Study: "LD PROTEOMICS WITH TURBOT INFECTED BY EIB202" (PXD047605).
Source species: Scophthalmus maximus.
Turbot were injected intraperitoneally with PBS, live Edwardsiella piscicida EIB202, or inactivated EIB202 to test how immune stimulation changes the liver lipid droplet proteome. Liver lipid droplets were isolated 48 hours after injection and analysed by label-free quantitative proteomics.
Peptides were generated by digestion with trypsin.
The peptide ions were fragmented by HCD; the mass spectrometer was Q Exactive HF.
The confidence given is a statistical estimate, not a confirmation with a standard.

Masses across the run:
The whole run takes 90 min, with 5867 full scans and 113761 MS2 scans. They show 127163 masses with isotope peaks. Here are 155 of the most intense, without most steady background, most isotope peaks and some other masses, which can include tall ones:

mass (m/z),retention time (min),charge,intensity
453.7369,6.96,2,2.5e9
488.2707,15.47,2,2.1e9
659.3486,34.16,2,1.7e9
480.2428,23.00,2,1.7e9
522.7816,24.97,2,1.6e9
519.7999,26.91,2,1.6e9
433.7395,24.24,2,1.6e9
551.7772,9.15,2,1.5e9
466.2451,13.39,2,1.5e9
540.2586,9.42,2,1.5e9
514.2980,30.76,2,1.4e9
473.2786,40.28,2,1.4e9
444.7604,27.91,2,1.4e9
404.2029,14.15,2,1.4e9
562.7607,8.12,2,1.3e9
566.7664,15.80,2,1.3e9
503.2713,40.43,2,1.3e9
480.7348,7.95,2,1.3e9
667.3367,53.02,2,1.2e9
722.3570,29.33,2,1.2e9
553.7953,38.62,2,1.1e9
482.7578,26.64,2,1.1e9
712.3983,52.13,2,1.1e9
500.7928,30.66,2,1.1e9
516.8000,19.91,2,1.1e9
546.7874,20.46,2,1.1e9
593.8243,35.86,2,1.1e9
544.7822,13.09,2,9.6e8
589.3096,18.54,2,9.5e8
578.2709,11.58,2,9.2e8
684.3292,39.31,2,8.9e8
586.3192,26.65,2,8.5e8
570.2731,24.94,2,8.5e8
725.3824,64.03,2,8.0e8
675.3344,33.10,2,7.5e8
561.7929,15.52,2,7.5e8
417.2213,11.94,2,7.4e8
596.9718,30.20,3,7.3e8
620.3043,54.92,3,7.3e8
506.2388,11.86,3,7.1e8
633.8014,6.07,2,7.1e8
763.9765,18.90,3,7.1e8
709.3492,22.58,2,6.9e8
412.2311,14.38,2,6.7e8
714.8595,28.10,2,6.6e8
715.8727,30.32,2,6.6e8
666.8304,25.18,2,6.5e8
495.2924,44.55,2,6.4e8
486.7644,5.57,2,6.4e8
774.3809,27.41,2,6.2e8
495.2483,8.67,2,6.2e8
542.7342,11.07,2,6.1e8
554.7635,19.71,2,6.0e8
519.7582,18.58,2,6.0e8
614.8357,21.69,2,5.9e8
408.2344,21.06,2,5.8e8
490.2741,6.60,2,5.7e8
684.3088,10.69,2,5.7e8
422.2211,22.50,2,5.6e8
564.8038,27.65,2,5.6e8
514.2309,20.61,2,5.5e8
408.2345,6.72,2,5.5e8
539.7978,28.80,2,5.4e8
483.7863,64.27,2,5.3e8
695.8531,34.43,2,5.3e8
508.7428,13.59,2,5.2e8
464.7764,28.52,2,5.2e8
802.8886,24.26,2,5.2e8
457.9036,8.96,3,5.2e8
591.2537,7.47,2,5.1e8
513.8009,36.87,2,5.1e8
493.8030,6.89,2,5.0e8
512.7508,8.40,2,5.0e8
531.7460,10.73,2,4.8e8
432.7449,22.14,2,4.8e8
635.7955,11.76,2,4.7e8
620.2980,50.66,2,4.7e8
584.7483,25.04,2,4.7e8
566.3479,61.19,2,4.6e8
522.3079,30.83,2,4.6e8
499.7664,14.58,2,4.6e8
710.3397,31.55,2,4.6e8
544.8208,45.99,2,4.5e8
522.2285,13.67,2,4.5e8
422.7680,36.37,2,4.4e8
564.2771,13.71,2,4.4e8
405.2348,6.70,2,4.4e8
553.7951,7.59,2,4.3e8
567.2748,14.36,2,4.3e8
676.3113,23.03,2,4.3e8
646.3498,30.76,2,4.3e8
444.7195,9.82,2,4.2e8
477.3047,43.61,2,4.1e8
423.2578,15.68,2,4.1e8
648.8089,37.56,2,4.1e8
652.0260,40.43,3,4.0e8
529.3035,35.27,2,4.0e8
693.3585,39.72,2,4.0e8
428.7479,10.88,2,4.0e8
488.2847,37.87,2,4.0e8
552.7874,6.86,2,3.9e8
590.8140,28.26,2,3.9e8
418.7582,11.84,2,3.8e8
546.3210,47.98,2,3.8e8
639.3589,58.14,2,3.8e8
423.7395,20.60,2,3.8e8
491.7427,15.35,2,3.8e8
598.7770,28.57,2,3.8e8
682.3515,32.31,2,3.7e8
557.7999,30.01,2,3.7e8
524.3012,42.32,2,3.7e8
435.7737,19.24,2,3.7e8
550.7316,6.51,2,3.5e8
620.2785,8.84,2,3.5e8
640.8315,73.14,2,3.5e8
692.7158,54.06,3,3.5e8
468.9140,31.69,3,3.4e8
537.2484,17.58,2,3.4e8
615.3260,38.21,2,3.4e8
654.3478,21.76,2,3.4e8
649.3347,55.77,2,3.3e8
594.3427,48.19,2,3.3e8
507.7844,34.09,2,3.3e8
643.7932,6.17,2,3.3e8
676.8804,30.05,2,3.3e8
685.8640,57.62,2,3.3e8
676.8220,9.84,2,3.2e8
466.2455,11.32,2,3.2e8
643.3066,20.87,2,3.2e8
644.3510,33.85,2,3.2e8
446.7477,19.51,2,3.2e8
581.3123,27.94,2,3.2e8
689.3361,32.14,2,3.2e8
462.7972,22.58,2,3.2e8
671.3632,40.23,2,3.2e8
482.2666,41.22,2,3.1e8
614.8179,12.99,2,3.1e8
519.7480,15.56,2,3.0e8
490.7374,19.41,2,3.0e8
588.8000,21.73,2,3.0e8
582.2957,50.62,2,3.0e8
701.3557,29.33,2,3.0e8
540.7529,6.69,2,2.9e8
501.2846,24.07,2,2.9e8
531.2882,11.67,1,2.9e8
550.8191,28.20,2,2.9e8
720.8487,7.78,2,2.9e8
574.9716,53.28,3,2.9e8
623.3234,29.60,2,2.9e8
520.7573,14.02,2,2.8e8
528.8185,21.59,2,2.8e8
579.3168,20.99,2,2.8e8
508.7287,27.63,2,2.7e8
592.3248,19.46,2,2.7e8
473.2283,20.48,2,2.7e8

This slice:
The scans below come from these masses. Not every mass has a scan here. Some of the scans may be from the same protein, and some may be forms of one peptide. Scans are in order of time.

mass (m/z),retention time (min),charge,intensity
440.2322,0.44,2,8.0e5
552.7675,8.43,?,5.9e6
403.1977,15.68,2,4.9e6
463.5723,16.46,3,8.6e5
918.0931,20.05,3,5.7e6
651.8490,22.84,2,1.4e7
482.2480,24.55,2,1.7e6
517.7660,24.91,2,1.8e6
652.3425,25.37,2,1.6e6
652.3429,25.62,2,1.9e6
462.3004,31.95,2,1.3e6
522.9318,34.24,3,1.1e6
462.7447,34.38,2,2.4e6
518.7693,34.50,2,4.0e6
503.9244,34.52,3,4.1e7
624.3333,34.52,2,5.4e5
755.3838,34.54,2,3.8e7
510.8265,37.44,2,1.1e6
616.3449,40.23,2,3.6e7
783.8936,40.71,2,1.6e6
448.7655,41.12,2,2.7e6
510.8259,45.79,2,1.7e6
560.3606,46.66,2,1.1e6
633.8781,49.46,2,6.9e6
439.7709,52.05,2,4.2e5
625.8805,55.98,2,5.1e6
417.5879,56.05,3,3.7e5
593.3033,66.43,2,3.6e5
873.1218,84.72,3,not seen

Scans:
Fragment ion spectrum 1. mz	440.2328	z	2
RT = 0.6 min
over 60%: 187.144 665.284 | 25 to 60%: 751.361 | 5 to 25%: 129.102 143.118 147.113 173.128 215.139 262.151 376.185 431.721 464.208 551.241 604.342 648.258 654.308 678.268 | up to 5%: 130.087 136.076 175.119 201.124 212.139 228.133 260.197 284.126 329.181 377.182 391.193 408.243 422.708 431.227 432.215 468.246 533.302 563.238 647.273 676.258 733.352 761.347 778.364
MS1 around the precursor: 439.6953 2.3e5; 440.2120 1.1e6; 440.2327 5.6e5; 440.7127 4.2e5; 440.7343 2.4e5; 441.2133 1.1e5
Labelled peaks: 147.113: y1 +K | 468.246: y4 +TGY | 654.308: y6 +GE | 751.361: y7 +P | 376.185: y7^2 | 733.352: b7 | 129.102: y1-H2O | 130.087: y1-NH3 | 431.227: precursor-H2O^2 | 431.721: precursor-NH3^2 | 136.076: immonium Y
Call: KPGETGYK
Confidence: 95%
From: 3-oxo-5-alpha-steroid 4-dehydrogenase (SRD5A1, A0A8D3BGD5)
Likely co-fragmented peptide: TLNSSDSR/2 at m/z 440.21, with 175.119: y1 | 215.139: b2 | 262.151: y2 | 329.181: b3 | 464.208: y4 | 551.241: y5 | 665.284: y6 | 778.364: y7

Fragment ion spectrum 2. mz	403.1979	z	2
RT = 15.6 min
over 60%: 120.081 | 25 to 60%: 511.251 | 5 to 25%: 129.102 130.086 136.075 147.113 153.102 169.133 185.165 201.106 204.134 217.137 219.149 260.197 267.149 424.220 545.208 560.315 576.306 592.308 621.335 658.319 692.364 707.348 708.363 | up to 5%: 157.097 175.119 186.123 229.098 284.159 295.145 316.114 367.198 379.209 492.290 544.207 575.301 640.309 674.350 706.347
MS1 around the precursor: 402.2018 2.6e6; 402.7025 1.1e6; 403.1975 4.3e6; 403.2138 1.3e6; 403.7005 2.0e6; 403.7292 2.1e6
Labelled peaks: 147.113: y1 +K | 204.134: y2 +G | 367.198: y3 +Y | 424.220: y4 +G | 511.251: y5 +S | 658.319: y6 +F | 295.145: b2 +FF | 129.102: y1-H2O | 130.086: y1-NH3 | 186.123: y2-H2O | 640.309: y6-H2O | 267.149: a2 | 120.081: immonium F | 136.075: immonium Y
Call: FFSGYGK
Confidence: 99%
From: Lethal(3)malignant brain tumor-like protein 1 (SMAX5B_003279, A0A2U9C1A8)

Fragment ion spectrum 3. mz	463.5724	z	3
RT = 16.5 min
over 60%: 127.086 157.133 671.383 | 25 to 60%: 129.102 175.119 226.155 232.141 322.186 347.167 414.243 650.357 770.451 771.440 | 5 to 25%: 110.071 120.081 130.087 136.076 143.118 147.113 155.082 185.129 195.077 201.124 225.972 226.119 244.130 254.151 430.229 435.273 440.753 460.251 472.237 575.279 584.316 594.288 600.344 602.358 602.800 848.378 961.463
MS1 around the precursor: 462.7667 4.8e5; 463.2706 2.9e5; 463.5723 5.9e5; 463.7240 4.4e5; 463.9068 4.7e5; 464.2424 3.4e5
Labelled peaks: 175.119: y1 +R | 232.141: y2 +G | 347.167: y3 +N[+0.9840] | 460.251: y4 +I | 575.279: y5 +D | 848.378: y8 +DGT | 961.463: y9 +L | 602.800: y11^2 +DK | 185.129: b2 +AI | 594.288: y11-NH3^2 | 157.133: a2 | 472.237: internal DKLD
Call: AIDKLDGTDIN[+0.9840]GR
Confidence: 99%
From: Lethal(3)malignant brain tumor-like protein 1 (SMAX5B_003279, A0A2U9C1A8)

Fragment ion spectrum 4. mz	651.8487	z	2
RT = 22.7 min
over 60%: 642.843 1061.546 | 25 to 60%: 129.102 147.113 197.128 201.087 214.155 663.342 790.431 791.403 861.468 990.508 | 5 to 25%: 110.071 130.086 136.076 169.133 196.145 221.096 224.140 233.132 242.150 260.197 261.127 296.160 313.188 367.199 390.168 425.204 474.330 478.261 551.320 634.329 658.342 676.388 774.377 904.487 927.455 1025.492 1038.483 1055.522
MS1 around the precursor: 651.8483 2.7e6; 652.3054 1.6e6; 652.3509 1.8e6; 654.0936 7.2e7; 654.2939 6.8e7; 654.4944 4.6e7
Labelled peaks: 147.113: y1 +K | 260.197: y2 +L | 474.330: y4 +TI | 676.388: y6 +SD | 790.431: y7 +N | 861.468: y8 +A | 990.508: y9 +E | 1061.546: y10 +A | 242.150: b2 +QL | 313.188: b3 +A | 129.102: y1-H2O | 130.086: y1-NH3 | 224.140: b2-H2O | 296.160: b3-NH3 | 425.204: b4-NH3 | 1025.492: b10-H2O | 214.155: a2 | 642.843: precursor-H2O^2 | 201.087: internal AE
Call: QLAEANSDTILK
Confidence: 99%
From: ATP synthase F(0) complex subunit e, mitochondrial (atp5mea, A0A2U9CEW7)

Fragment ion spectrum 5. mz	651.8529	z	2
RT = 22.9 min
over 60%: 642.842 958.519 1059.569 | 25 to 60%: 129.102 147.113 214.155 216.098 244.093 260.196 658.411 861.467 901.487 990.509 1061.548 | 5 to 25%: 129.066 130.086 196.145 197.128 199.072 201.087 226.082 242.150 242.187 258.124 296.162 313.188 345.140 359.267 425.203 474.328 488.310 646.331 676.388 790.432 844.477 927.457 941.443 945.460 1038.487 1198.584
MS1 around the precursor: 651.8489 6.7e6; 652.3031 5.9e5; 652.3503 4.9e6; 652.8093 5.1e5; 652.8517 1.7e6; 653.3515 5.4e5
Same precursor as scan 4 and at about the same time. Recurring here: that scan's y1, y2, y4, y6, y7, y8, y9 and y10.
Labelled peaks: 147.113: y1 +K | 260.196: y2 +L | 474.328: y4 +TI | 676.388: y6 +SD | 790.432: y7 +N | 861.467: y8 +A | 990.509: y9 +E | 1061.548: y10 +A | 242.150: b2 +QL | 313.188: b3 +A | 129.102: y1-H2O | 130.086: y1-NH3 | 242.187: y2-H2O | 296.162: b3-NH3 | 425.203: b4-NH3 | 214.155: a2 | 642.842: precursor-H2O^2
Call: QLAEANSDTILK
Confidence: 90%
From: ATP synthase F(0) complex subunit e, mitochondrial (atp5mea, A0A2U9CEW7)

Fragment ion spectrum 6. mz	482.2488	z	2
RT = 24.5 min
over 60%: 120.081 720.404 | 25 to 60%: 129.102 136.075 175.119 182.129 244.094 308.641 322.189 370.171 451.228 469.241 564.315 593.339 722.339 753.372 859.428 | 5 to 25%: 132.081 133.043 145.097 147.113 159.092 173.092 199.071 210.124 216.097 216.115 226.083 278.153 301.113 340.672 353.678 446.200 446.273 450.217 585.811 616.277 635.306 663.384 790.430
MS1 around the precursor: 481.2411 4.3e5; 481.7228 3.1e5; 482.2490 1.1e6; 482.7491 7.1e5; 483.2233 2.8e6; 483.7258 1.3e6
Labelled peaks: 175.119: y1 +R | 322.189: y2 +F | 451.228: y3 +E | 564.315: y4 +I | 663.384: y5 +V | 720.404: y6 +G | 244.094: b2 +NE | 301.113: b3 +G | 226.083: b2-H2O | 216.097: a2 | 120.081: immonium F
Call: NEGVIEFR
Confidence: 99%
From: Lethal(3)malignant brain tumor-like protein 1 (SMAX5B_003279, A0A2U9C1A8)

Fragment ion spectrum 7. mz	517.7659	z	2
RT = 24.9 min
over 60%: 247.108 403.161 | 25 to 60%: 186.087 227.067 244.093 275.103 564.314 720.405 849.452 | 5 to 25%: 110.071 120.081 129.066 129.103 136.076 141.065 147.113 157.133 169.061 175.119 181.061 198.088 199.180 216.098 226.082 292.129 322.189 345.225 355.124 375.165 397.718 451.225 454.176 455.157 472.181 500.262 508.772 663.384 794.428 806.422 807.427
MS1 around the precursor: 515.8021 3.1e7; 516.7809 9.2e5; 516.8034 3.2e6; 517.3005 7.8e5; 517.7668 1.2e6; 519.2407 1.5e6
Against scan 6, the neutral mass is about 71.03 Da heavier. The peaks in common include scan 6's y1, y2, y4, y5 and y6.
Labelled peaks: 175.119: y1 +R | 322.189: y2 +F | 564.314: y4 +IE | 663.384: y5 +V | 720.405: y6 +G | 849.452: y7 +E | 186.087: b2 +AN | 169.061: b2-NH3 | 355.124: b4-NH3 | 120.081: immonium F
Call: ANEGVIEFR
Confidence: 99%
From: a variant or close relative of Lethal(3)malignant brain tumor-like protein 1 (SMAX5B_003279, A0A2U9C1A8)

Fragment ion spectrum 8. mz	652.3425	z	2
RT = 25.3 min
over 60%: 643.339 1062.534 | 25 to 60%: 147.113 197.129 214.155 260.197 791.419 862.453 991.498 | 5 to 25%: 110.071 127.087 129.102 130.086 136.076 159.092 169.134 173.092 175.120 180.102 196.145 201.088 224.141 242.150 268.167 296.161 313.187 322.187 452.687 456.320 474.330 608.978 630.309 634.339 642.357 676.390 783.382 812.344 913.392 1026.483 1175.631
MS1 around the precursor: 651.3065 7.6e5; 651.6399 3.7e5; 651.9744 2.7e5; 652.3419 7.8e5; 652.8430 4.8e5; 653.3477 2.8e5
Against scan 5, this peptide measures about 0.98 Da heavier. The peaks in common include scan 5's b2, b3, y1, y2, y4 and y6. Moved by the same mass: scan 5's y7 to 791.419, y8 to 862.453, y9 to 991.498, y10 to 1062.534.
Labelled peaks: 147.113: y1 +K | 260.197: y2 +L | 474.330: y4 +TI | 676.390: y6 +SD | 791.419: y7 +N[+0.9840] | 862.453: y8 +A | 991.498: y9 +E | 1062.534: y10 +A | 242.150: b2 +QL | 313.187: b3 +A | 129.102: y1-H2O | 130.086: y1-NH3 | 456.320: y4-H2O | 224.141: b2-H2O | 296.161: b3-NH3 | 812.344: b8-H2O | 913.392: b9-H2O | 1026.483: b10-H2O | 214.155: a2 | 643.339: precursor-H2O^2 | 173.092: internal AE-CO | 201.088: internal AE
Call: QLAEAN[+0.9840]SDTILK
Confidence: 99%
From: ATP synthase F(0) complex subunit e, mitochondrial (atp5mea, A0A2U9CEW7)

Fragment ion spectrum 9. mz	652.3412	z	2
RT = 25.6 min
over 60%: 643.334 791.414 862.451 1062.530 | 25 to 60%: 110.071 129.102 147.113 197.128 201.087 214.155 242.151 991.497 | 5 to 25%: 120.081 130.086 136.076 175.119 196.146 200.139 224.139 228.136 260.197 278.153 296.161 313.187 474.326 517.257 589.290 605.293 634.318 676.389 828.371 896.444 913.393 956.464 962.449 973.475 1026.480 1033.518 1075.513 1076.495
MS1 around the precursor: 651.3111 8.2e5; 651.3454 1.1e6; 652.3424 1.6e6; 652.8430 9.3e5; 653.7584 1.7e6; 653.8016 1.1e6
Same precursor as scan 8 and at about the same time. Shared peaks include that scan's y1, y2, y4, y6, y7, y8, y9 and y10.
Labelled peaks: 147.113: y1 +K | 260.197: y2 +L | 474.326: y4 +TI | 676.389: y6 +SD | 791.414: y7 +N[+0.9840] | 862.451: y8 +A | 991.497: y9 +E | 1062.530: y10 +A | 242.151: b2 +QL | 313.187: b3 +A | 129.102: y1-H2O | 130.086: y1-NH3 | 973.475: y9-H2O | 224.139: b2-H2O | 296.161: b3-NH3 | 913.393: b9-H2O | 1026.480: b10-H2O | 214.155: a2 | 643.334: precursor-H2O^2 | 201.087: internal AE
Call: QLAEAN[+0.9840]SDTILK
Confidence: 99%
From: ATP synthase F(0) complex subunit e, mitochondrial (atp5mea, A0A2U9CEW7)

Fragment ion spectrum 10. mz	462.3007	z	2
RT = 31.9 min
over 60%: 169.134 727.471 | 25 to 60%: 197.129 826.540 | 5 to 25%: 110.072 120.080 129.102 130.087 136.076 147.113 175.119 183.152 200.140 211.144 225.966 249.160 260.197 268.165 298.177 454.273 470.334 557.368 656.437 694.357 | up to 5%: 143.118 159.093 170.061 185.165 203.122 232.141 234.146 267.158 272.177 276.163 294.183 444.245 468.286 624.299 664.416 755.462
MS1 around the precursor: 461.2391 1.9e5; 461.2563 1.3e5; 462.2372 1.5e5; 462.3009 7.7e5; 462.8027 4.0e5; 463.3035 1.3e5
Labelled peaks: 147.113: y1 +K | 260.197: y2 +I | 470.334: y4 +PL | 557.368: y5 +S | 656.437: y6 +V | 727.471: y7 +A | 826.540: y8 +V | 197.129: b2 +PV | 268.165: b3 +A | 454.273: b5 +VS | 129.102: y1-H2O | 130.087: y1-NH3 | 169.134: a2 | 211.144: internal PL | 298.177: internal SPL
Call: PVAVSPLIK
Confidence: 99%
From: ATP synthase F(0) complex subunit e, mitochondrial (atp5mea, A0A2U9CEW7)

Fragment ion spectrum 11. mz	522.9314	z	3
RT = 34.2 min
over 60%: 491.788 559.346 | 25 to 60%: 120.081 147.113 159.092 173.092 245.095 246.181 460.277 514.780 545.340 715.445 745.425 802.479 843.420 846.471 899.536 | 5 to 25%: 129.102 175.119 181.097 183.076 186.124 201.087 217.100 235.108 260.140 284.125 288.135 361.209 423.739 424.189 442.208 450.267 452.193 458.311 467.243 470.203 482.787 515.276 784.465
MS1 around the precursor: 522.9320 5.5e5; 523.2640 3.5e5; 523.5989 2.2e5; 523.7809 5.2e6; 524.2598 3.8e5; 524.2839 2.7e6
Labelled peaks: 175.119: y1 +R | 843.420: y7 | 120.081: immonium F
Call: [+57.0215]-FDYLKPIAEEER
Confidence: 20%
Alternative assignments: FDYLK[+57.0215]PIAEEER (prob. 15%); FD[+57.0215]YLKPIAEEER (prob. 5%)
From: ATP synthase F(0) complex subunit e, mitochondrial (atp5mea, A0A2U9CEW7), if the peptide is right

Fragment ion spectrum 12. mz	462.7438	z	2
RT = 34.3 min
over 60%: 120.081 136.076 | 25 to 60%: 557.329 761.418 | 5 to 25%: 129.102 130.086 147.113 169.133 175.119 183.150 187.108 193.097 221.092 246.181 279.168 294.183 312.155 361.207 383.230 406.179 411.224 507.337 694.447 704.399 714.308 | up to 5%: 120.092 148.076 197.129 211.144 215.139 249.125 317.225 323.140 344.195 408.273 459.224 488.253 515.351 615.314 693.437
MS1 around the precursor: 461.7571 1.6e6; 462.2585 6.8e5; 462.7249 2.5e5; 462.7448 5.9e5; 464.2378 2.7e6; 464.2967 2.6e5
Labelled peaks: 147.113: y1 +K | 246.181: y2 +V | 361.207: y3 +D | 557.329: y5 +PV | 279.168: y5^2 | 704.399: y6 +F | 761.418: y7 +G | 221.092: b2 +YG | 129.102: y1-H2O | 130.086: y1-NH3 | 193.097: a2 | 169.133: internal PV-CO | 197.129: internal PV | 312.155: internal PVD | 344.195: internal FPV | 411.224: internal PVDV | 459.224: internal FPVD | 120.081: immonium F | 136.076: immonium Y
Call: YGFPVDVK
Confidence: 99%
From: 3-oxo-5-alpha-steroid 4-dehydrogenase (SRD5A1, A0A8D3BGD5)

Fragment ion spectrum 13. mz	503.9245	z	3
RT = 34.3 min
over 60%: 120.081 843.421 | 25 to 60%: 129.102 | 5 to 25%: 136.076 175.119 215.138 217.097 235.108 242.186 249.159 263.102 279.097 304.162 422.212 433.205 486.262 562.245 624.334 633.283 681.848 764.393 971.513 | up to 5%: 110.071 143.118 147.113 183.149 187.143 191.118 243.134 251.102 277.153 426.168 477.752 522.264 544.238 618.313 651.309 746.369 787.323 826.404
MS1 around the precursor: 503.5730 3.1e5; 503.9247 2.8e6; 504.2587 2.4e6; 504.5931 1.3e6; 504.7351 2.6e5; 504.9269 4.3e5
Labelled peaks: 175.119: y1 +R | 304.162: y2 +E | 433.205: y3 +E | 562.245: y4 +E | 633.283: y5 +A | 746.369: y6 +I | 843.421: y7 +P | 422.212: y7^2 | 971.513: y8 +K | 486.262: y8^2 | 624.334: y10^2 +YL | 681.848: y11^2 +D | 263.102: b2 +FD | 426.168: b3 +Y | 764.393: b6 +LKP | 544.238: y4-H2O | 477.752: y8-NH3^2 | 235.108: a2 | 242.186: internal LK | 249.159: internal YL-CO | 251.102: internal DY-CO | 277.153: internal YL | 279.097: internal DY | 120.081: immonium F | 136.076: immonium Y
Call: FDYLKPIAEEER
Confidence: 99%
From: ATP synthase F(0) complex subunit e, mitochondrial (atp5mea, A0A2U9CEW7)

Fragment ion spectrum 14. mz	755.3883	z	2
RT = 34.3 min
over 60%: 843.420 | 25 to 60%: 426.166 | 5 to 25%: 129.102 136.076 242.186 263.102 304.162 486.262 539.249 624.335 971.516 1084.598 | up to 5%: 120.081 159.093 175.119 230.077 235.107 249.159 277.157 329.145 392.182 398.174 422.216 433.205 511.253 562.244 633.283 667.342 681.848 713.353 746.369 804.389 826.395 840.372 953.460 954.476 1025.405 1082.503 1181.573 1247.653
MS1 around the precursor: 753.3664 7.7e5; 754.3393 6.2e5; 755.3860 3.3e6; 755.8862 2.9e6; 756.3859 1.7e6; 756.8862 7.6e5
The same neutral mass as scan 13, in a different charge state and at about the same time. Recurring here: scan 13's y5, y6, y7, y7^2, y8, y8^2, y10^2 and y11^2.
Labelled peaks: 175.119: y1 +R | 304.162: y2 +E | 433.205: y3 +E | 562.244: y4 +E | 633.283: y5 +A | 746.369: y6 +I | 843.420: y7 +P | 422.216: y7^2 | 971.516: y8 +K | 486.262: y8^2 | 1084.598: y9 +L | 1247.653: y10 +Y | 624.335: y10^2 | 681.848: y11^2 +D | 263.102: b2 +FD | 426.166: b3 +Y | 539.249: b4 +L | 667.342: b5 +K | 826.395: y7-NH3 | 235.107: a2 | 398.174: a3 | 511.253: a4 | 242.186: internal LK | 249.159: internal YL-CO | 277.157: internal YL | 392.182: internal DYL | 120.081: immonium F | 136.076: immonium Y
Call: FDYLKPIAEEER
Confidence: 90%
From: ATP synthase F(0) complex subunit e, mitochondrial (atp5mea, A0A2U9CEW7)
Likely co-fragmented peptide: NDVVELTDSNFEK/2 at m/z 755.36, with 230.077: b2 | 329.145: b3 | 840.372: y7 | 953.460: y8 | 1082.503: y9 | 1181.573: y10

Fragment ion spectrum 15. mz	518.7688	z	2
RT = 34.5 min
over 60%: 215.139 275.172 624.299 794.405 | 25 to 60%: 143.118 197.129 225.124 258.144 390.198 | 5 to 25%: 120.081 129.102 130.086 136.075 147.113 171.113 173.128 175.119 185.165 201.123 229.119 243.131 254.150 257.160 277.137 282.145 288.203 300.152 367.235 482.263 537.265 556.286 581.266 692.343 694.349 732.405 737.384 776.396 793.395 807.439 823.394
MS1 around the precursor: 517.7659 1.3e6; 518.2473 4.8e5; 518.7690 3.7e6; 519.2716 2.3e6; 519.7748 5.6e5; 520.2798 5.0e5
Labelled peaks: 275.172: y2 +KQ | 390.198: y3 +D | 537.265: y4 +F | 794.405: y6 +EK | 243.131: b2 +EL | 257.160: y2-H2O | 258.144: y2-NH3 | 776.396: y6-H2O | 225.124: b2-H2O | 482.263: b4-H2O | 215.139: a2 | 120.081: immonium F
Call: ELEKFDKQ
Confidence: 65%
From: C2H2-type domain-containing protein (F2P81_023306, A0A6A4S1W8), if the peptide is right

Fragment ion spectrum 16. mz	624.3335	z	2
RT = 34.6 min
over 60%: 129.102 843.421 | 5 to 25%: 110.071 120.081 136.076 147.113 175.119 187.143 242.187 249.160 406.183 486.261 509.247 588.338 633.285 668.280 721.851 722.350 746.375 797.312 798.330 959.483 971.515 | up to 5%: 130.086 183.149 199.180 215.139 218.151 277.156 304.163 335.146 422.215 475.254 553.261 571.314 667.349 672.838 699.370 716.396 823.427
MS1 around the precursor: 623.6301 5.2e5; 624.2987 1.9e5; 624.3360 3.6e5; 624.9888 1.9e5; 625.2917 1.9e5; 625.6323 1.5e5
Against scan 13, the neutral mass is about 262.10 Da lighter. The two peak together, so the shorter may have broken off the longer in the ion source. The peaks in common include that scan's y1, y2, y5, y6, y7, y7^2, y8 and y8^2.
Labelled peaks: 175.119: y1 +R | 304.163: y2 +E | 633.285: y5 +AEE | 746.375: y6 +I | 843.421: y7 +P | 422.215: y7^2 | 971.515: y8 +K | 486.261: y8^2 | 277.156: b2 +YL | 249.160: a2 | 242.187: internal LK | 136.076: immonium Y
Call: YLKPIAEEER
Confidence: 99%
From: ATP synthase F(0) complex subunit e, mitochondrial (atp5mea, A0A2U9CEW7)

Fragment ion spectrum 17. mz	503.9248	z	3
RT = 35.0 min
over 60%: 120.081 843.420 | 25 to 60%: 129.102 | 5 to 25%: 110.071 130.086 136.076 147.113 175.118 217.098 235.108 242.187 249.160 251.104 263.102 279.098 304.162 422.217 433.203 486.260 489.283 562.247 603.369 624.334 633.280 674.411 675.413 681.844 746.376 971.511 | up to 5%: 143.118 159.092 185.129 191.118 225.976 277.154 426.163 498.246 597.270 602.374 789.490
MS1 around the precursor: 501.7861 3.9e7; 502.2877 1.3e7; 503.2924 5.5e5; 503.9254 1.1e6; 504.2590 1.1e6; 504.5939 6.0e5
The same precursor as scan 13. The peaks in common include scan 13's y5, y6, y7, y7^2, y8, y8^2, y10^2 and y11^2.
Labelled peaks: 175.118: y1 +R | 304.162: y2 +E | 433.203: y3 +E | 562.247: y4 +E | 633.280: y5 +A | 746.376: y6 +I | 843.420: y7 +P | 422.217: y7^2 | 971.511: y8 +K | 486.260: y8^2 | 624.334: y10^2 +YL | 681.844: y11^2 +D | 263.102: b2 +FD | 426.163: b3 +Y | 235.108: a2 | 498.246: precursor-NH3^3 | 185.129: internal IA | 242.187: internal LK | 249.160: internal YL-CO | 251.104: internal DY-CO | 277.154: internal YL | 279.098: internal DY | 120.081: immonium F | 136.076: immonium Y
Call: FDYLKPIAEEER
Confidence: 99%
From: ATP synthase F(0) complex subunit e, mitochondrial (atp5mea, A0A2U9CEW7)

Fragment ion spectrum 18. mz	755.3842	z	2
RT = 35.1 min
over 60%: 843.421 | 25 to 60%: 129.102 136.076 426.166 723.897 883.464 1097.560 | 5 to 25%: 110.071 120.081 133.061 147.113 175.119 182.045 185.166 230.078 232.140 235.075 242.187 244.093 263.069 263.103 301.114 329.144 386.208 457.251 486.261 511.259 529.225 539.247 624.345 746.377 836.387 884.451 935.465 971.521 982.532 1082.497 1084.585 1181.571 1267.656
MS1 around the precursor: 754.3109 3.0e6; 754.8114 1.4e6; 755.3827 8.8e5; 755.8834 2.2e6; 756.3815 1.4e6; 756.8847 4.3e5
Same neutral mass as scan 17, in a different charge state and at about the same time. The peaks in common include scan 17's b2, b3, y1, y6, y7, y8, y8^2 and y10^2.
Labelled peaks: 175.119: y1 +R | 746.377: y6 | 843.421: y7 +P | 971.521: y8 +K | 486.261: y8^2 | 1084.585: y9 +L | 624.345: y10^2 +Y | 263.103: b2 +FD | 426.166: b3 +Y | 539.247: b4 +L | 511.259: a4 | 242.187: internal LK | 120.081: immonium F | 136.076: immonium Y
Call: FDYLKPIAEEER
Confidence: 99%
From: ATP synthase F(0) complex subunit e, mitochondrial (atp5mea, A0A2U9CEW7)

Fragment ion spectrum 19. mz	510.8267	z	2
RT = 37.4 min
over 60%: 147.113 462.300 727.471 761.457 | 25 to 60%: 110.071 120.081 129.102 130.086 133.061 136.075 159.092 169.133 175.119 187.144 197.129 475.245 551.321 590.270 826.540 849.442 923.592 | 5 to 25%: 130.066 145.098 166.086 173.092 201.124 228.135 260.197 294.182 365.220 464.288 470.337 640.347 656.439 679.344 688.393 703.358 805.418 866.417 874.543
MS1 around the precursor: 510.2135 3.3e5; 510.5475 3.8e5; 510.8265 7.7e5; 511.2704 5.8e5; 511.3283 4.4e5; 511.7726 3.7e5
Against scan 10, the neutral mass is about 97.05 Da heavier. Shared peaks include scan 10's y1, y2, y4, y6, y7 and y8. Moved by the same mass: scan 10's b2 to 294.182 (b3 here), b3 to 365.220 (b4 here), b5 to 551.321 (b6 here).
Labelled peaks: 147.113: y1 +K | 260.197: y2 +I | 470.337: y4 +PL | 656.439: y6 +VS | 727.471: y7 +A | 826.540: y8 +V | 923.592: y9 +P | 462.300: y9^2 | 294.182: b3 +PPV | 365.220: b4 +A | 464.288: b5 +V | 551.321: b6 +S | 761.457: b8 +PL | 874.543: b9 +I | 129.102: y1-H2O | 130.086: y1-NH3 | 169.133: internal PV-CO | 197.129: internal PV
Call: PPVAVSPLIK
Confidence: 99%
From: ATP synthase F(0) complex subunit e, mitochondrial (atp5mea, A0A2U9CEW7)

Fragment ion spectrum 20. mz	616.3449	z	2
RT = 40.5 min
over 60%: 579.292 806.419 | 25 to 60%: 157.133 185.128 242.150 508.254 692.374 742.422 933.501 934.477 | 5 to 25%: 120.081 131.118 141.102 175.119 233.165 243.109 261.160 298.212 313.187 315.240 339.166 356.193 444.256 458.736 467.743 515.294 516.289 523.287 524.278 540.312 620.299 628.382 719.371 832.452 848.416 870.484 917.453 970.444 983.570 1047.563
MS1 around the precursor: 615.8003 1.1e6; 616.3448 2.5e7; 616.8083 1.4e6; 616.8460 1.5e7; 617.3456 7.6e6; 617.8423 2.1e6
Labelled peaks: 175.119: y1 +R | 508.254: y4 +SM[+15.9949]V | 579.292: y5 +A | 692.374: y6 +I | 806.419: y7 +N | 934.477: y8 +Q | 467.743: y8^2 | 1047.563: y9 +L | 185.128: b2 +LA | 298.212: b3 +L | 540.312: b5 +QN | 444.256: y4-CH4SO | 515.294: y5-CH4SO | 628.382: y6-CH4SO | 742.422: y7-CH4SO | 870.484: y8-CH4SO | 917.453: y8-NH3 | 458.736: y8-H2O^2 | 523.287: b5-NH3 | 157.133: a2 | 242.150: internal LQ | 243.109: internal QN | 313.187: internal ALQ | 356.193: internal LQN
Call: LALQNIASM[+15.9949]VR
Confidence: 90%
From: Glycine N-methyltransferase (gnmt, A0A8D3E431)
Likely co-fragmented peptide: LWTLVSEQTR/2 at m/z 616.84, with 620.299: y5 | 719.371: y6 | 832.452: y7 | 933.501: y8

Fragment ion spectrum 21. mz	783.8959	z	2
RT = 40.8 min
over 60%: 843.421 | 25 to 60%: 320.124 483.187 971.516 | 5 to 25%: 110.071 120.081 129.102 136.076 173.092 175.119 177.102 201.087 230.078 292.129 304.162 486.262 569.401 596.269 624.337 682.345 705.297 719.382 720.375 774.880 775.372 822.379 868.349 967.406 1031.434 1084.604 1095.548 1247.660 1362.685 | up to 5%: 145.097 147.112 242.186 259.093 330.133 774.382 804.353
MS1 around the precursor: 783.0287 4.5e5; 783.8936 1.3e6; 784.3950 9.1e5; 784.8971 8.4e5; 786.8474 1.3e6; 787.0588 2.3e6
Relative to scan 14, the neutral mass is about 57.02 Da heavier. Shared peaks include scan 14's y1, y2, y7, y8, y8^2, y9, y10 and y10^2. Shifted by that mass: that scan's b2 to 320.124, b3 to 483.187, b4 to 596.269.
Labelled peaks: 175.119: y1 +R | 304.162: y2 +E | 843.421: y7 | 971.516: y8 +K | 486.262: y8^2 | 1084.604: y9 +L | 1247.660: y10 +Y | 624.337: y10^2 | 1362.685: y11 +D | 320.124: b2 +[+57.0215]-FD | 483.187: b3 +Y | 596.269: b4 +L | 177.102: a1 | 292.129: a2 | 774.880: precursor-H2O^2 | 775.372: precursor-NH3^2 | 173.092: internal AE-CO | 201.087: internal AE | 242.186: internal LK | 259.093: internal EE | 120.081: immonium F | 136.076: immonium Y
Call: [+57.0215]-FDYLKPIAEEER
Confidence: 85%
From: ATP synthase F(0) complex subunit e, mitochondrial (atp5mea, A0A2U9CEW7)

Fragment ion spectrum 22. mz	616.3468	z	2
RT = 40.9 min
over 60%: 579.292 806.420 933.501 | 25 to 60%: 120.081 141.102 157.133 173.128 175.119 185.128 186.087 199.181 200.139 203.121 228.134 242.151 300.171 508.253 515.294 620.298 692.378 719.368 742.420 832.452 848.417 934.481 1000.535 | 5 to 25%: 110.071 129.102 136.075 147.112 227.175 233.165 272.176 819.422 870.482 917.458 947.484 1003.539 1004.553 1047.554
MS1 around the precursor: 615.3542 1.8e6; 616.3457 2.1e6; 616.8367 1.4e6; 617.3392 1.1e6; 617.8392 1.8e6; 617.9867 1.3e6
The same precursor as scan 20 and at about the same time. Shared peaks include scan 20's b2, y1, y4, y5, y6, y7, y8 and y9.
Labelled peaks: 175.119: y1 +R | 508.253: y4 +SM[+15.9949]V | 579.292: y5 +A | 692.378: y6 +I | 806.420: y7 +N | 934.481: y8 +Q | 1047.554: y9 +L | 185.128: b2 +LA | 515.294: y5-CH4SO | 742.420: y7-CH4SO | 870.482: y8-CH4SO | 917.458: y8-NH3 | 157.133: a2
Call: LALQNIASM[+15.9949]VR
Confidence: 90%
From: Glycine N-methyltransferase (gnmt, A0A8D3E431)

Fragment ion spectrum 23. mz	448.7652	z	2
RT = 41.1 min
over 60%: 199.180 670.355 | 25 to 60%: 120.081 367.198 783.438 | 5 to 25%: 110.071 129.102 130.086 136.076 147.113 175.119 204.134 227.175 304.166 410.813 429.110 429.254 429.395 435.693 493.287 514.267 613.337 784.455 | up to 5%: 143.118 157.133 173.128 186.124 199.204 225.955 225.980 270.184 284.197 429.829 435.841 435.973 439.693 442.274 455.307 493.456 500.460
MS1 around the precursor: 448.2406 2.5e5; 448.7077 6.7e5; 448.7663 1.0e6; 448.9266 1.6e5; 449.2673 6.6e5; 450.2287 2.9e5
Labelled peaks: 147.113: y1 +K | 204.134: y2 +G | 367.198: y3 +Y | 514.267: y4 +F | 613.337: y5 +V | 670.355: y6 +G | 783.438: y7 +L | 227.175: b2 +LL | 284.197: b3 +G | 129.102: y1-H2O | 130.086: y1-NH3 | 186.124: y2-H2O | 199.180: a2 | 270.184: internal LGV | 304.166: internal GVF | 120.081: immonium F | 136.076: immonium Y
Call: LLGVFYGK
Confidence: 99%
From: ATP synthase F(0) complex subunit e, mitochondrial (atp5mea, A0A2U9CEW7)

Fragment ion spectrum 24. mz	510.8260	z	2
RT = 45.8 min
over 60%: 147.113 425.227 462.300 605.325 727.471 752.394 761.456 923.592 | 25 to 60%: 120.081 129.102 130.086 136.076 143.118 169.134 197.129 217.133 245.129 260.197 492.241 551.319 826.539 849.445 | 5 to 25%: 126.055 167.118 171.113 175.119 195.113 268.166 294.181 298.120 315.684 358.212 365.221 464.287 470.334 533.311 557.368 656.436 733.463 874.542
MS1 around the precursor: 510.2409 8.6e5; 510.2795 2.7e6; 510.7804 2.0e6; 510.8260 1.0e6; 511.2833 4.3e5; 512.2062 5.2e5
The same precursor as scan 19, but 8 min later. Shared peaks include scan 19's y1, y2, y4, y6, y7, y8, y9 and y9^2.
Labelled peaks: 147.113: y1 +K | 260.197: y2 +I | 470.334: y4 +PL | 557.368: y5 +S | 656.436: y6 +V | 727.471: y7 +A | 826.539: y8 +V | 923.592: y9 +P | 462.300: y9^2 | 195.113: b2 +PP | 294.181: b3 +V | 365.221: b4 +A | 464.287: b5 +V | 551.319: b6 +S | 761.456: b8 +PL | 874.542: b9 +I | 129.102: y1-H2O | 130.086: y1-NH3 | 533.311: b6-H2O | 167.118: a2 | 733.463: a8 | 143.118: internal VA-CO | 169.134: internal PV-CO | 171.113: internal VA | 197.129: internal PV | 268.166: internal PVA
Call: PPVAVSPLIK
Confidence: 99%
From: ATP synthase F(0) complex subunit e, mitochondrial (atp5mea, A0A2U9CEW7)

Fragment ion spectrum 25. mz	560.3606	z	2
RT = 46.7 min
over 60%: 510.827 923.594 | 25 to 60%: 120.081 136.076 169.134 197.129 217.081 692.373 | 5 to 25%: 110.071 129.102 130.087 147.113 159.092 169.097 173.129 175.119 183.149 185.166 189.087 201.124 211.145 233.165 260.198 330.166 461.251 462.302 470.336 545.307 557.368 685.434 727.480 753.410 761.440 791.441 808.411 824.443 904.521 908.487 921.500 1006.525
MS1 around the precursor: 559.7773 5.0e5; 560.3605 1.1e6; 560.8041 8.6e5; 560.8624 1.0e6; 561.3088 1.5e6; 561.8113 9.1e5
Against scan 19, the neutral mass is about 99.07 Da heavier. Shared peaks include scan 19's y1, y2, y4, y7, y9 and y9^2.
Labelled peaks: 147.113: y1 +K | 260.198: y2 +I | 470.336: y4 +PL | 557.368: y5 +S | 727.480: y7 +AV | 923.594: y9 +PV | 462.302: y9^2 | 510.827: y10^2 +P | 197.129: b2 +VP | 129.102: y1-H2O | 130.087: y1-NH3 | 169.134: a2 | 183.149: internal PL-CO | 211.145: internal PL
Call: VPPVAVSPLIK
Confidence: 99%
From: ATP synthase F(0) complex subunit e, mitochondrial (atp5mea, A0A2U9CEW7)

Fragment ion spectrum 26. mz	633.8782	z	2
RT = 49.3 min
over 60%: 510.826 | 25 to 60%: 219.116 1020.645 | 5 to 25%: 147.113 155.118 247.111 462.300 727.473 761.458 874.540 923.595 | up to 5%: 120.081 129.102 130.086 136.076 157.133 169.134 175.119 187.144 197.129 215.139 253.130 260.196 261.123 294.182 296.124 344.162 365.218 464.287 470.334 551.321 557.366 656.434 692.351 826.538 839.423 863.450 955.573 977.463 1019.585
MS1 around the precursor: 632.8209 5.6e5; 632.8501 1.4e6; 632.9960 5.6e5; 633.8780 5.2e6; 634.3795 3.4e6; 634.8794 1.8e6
Relative to scan 25, this peptide measures about 147.04 Da heavier. Shared peaks include that scan's y1, y2, y4, y5, y7, y9, y9^2 and y10^2. Shifted by that mass: scan 25's b2 to 344.162 (b3 here).
Labelled peaks: 147.113: y1 +K | 260.196: y2 +I | 470.334: y4 +PL | 557.366: y5 +S | 656.434: y6 +V | 727.473: y7 +A | 826.538: y8 +V | 923.595: y9 +P | 462.300: y9^2 | 1020.645: y10 +P | 510.826: y10^2 | 247.111: b2 +M[+15.9949]V | 344.162: b3 +P | 129.102: y1-H2O | 130.086: y1-NH3 | 219.116: a2 | 169.134: internal VP-CO | 197.129: internal VP | 294.182: internal VPP | 365.218: internal PPVA | 464.287: internal PPVAV | 551.321: internal PPVAVS
Call: M[+15.9949]VPPVAVSPLIK
Confidence: 99%
From: ATP synthase F(0) complex subunit e, mitochondrial (atp5mea, A0A2U9CEW7)

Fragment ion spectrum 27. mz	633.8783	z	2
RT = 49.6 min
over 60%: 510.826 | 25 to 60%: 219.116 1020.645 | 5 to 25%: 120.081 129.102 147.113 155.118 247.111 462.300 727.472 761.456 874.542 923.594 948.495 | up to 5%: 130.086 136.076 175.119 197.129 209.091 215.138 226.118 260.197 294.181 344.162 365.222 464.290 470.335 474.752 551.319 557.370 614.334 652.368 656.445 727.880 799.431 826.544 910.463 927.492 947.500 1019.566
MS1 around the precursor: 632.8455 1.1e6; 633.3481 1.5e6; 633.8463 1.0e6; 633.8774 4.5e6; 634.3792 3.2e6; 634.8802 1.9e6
The same precursor as scan 26 and at about the same time. Recurring here: that scan's y4, y5, y7, y8, y9, y9^2, y10 and y10^2.
Labelled peaks: 147.113: y1 +K | 260.197: y2 +I | 470.335: y4 +PL | 557.370: y5 +S | 727.472: y7 +AV | 826.544: y8 +V | 923.594: y9 +P | 462.300: y9^2 | 1020.645: y10 +P | 510.826: y10^2 | 247.111: b2 +M[+15.9949]V | 344.162: b3 +P | 129.102: y1-H2O | 130.086: y1-NH3 | 219.116: a2 | 197.129: internal VP | 294.181: internal VPP | 365.222: internal PPVA | 464.290: internal PPVAV | 551.319: internal PPVAVS
Call: M[+15.9949]VPPVAVSPLIK
Confidence: 99%
From: ATP synthase F(0) complex subunit e, mitochondrial (atp5mea, A0A2U9CEW7)

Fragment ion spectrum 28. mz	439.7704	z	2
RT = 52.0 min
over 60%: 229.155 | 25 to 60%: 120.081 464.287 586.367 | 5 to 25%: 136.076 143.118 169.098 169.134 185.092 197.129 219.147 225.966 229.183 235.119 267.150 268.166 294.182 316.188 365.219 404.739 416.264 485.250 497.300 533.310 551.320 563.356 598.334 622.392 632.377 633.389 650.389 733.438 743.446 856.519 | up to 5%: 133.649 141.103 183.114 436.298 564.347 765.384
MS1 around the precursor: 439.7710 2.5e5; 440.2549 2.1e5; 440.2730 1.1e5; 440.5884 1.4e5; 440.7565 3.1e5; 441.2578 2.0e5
Relative to scan 25, the neutral mass is about 241.18 Da lighter. The peaks in common include that scan's b2. Shifted by that mass: scan 25's y4 to 229.155 (y2 here), y5 to 316.188 (y3 here).
Labelled peaks: 229.155: y2 +PL | 316.188: y3 +S | 197.129: b2 +VP | 294.182: b3 +P | 464.287: b5 +VA | 563.356: b6 +V | 650.389: b7 +S | 632.377: b7-H2O | 169.134: a2 | 622.392: a7 | 185.092: internal SP | 268.166: internal PVA | 365.219: internal PPVA | 551.320: internal PPVAVS
Call: VPPVAVSPL
Confidence: 98%
From: ATP synthase F(0) complex subunit e, mitochondrial (atp5mea, A0A2U9CEW7)

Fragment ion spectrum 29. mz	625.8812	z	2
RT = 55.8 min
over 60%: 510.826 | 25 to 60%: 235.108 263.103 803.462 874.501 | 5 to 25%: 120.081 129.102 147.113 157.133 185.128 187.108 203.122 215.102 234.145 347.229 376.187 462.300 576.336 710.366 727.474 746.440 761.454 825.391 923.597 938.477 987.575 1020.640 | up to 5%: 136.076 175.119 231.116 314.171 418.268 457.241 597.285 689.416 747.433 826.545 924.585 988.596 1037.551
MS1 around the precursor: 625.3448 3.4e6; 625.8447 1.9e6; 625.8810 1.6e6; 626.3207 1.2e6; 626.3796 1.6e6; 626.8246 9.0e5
Compared with scan 26, this peptide measures about 15.99 Da lighter. The peaks in common include scan 26's y1, y7, y8, y9, y9^2, y10 and y10^2. Shifted by that mass: that scan's b2 to 231.116.
Labelled peaks: 147.113: y1 +K | 727.474: y7 | 826.545: y8 +V | 923.597: y9 +P | 462.300: y9^2 | 1020.640: y10 +P | 510.826: y10^2 | 231.116: b2 +MV | 129.102: y1-H2O | 203.122: a2
Call: MVPPVAVSPLIK
Confidence: 90%
From: ATP synthase F(0) complex subunit e, mitochondrial (atp5mea, A0A2U9CEW7)
Likely co-fragmented peptide: DFLAGGISAAISK/2 at m/z 625.34, with 234.145: y2 | 263.103: b2 | 347.229: y3 | 376.187: b3 | 418.268: y4 | 576.336: y6 | 689.416: y7 | 746.440: y8 | 803.462: y9 | 874.501: y10

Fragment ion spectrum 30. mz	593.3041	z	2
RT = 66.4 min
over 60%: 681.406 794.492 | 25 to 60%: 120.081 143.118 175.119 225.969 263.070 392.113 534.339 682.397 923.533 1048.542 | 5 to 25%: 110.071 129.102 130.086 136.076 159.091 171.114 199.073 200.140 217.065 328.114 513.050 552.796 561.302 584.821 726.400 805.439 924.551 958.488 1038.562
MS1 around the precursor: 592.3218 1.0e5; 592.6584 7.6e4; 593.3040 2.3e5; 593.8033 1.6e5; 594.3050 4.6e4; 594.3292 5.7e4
Labelled peaks: 175.119: y1 +R | 534.339: y4 +FLV | 681.406: y5 +F | 794.492: y6 +L | 923.533: y7 +E | 1038.562: y8 +D | 263.070: b2 +M[+15.9949]D | 392.113: b3 +E | 199.073: b2-CH4SO | 328.114: b3-CH4SO | 561.302: precursor-CH4SO^2 | 120.081: immonium F
Call: M[+15.9949]DELFFLVR
Confidence: 99%
From: MIF4G domain containing (MIF4GD, A0A2U9CWG4)

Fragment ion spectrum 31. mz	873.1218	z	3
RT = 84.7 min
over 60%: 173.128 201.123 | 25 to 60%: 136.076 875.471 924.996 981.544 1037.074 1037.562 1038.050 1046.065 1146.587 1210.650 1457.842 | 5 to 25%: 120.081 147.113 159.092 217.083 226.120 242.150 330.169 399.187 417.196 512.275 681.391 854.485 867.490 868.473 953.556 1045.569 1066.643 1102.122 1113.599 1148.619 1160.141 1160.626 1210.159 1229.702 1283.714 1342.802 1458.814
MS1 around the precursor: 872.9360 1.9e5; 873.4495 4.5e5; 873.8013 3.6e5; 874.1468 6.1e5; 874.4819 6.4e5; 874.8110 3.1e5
Labelled peaks: -
Call: not identified

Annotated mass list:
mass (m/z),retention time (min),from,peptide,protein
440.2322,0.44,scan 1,KPGETGYK,SRD5A1
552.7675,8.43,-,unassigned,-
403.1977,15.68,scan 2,FFSGYGK,Lethal(3)malignant brain tumor-like protein 1 (A0A2U9C1A8)
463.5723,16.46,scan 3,AIDKLDGTDIN[+0.9840]GR,Lethal(3)malignant brain tumor-like protein 1 (A0A2U9C1A8)
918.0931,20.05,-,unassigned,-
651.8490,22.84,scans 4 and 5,QLAEANSDTILK,atp5mea
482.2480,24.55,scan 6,NEGVIEFR,Lethal(3)malignant brain tumor-like protein 1 (A0A2U9C1A8)
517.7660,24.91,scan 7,ANEGVIEFR,a variant or close relative of Lethal(3)malignant brain tumor-like protein 1 (A0A2U9C1A8)
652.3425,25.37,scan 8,QLAEAN[+0.9840]SDTILK,atp5mea
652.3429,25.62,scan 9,QLAEAN[+0.9840]SDTILK,atp5mea
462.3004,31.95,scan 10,PVAVSPLIK,atp5mea
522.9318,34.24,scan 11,[+57.0215]-FDYLKPIAEEER (only a guess),"atp5mea, if the peptide is right"
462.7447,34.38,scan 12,YGFPVDVK,SRD5A1
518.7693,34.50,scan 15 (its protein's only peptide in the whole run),ELEKFDKQ (uncertain),"C2H2-type domain-containing protein (A0A6A4S1W8), if the peptide is right (rests on one peptide)"
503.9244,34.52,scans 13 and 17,FDYLKPIAEEER,atp5mea
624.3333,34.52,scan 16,YLKPIAEEER,atp5mea
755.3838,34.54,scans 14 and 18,FDYLKPIAEEER,atp5mea
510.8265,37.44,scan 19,PPVAVSPLIK,atp5mea
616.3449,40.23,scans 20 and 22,LALQNIASM[+15.9949]VR,gnmt
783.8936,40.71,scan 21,[+57.0215]-FDYLKPIAEEER,atp5mea
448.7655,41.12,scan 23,LLGVFYGK,atp5mea
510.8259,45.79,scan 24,PPVAVSPLIK,atp5mea
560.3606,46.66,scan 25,VPPVAVSPLIK,atp5mea
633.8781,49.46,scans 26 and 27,M[+15.9949]VPPVAVSPLIK,atp5mea
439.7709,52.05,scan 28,VPPVAVSPL,atp5mea
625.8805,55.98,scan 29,MVPPVAVSPLIK,atp5mea
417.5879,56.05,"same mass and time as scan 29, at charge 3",MVPPVAVSPLIK,atp5mea
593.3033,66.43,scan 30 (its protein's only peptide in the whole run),M[+15.9949]DELFFLVR,MIF4GD (rests on one peptide)
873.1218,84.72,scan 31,unassigned,-

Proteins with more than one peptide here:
- Scans 1 and 12: 2 peptides of 3-oxo-5-alpha-steroid 4-dehydrogenase (SRD5A1, A0A8D3BGD5). These scans cover residues 80-87 and 211-218 of its 293 residues.
- Scans 2, 3, 6 and 7: 4 peptides of Lethal(3)malignant brain tumor-like protein 1 (SMAX5B_003279, A0A2U9C1A8) or of its close relatives.
- Scans 4, 5, 8, 9, 10, 13, 14, 16, 17, 18, 19, 21, 23, 24, 25, 26, 27, 28 and 29: 9 peptides of ATP synthase F(0) complex subunit e, mitochondrial (atp5mea, A0A2U9CEW7). These scans cover residues 1-12, 20-27, 30-41 and 60-71 of its 71 residues. Scan 11 may belong here too.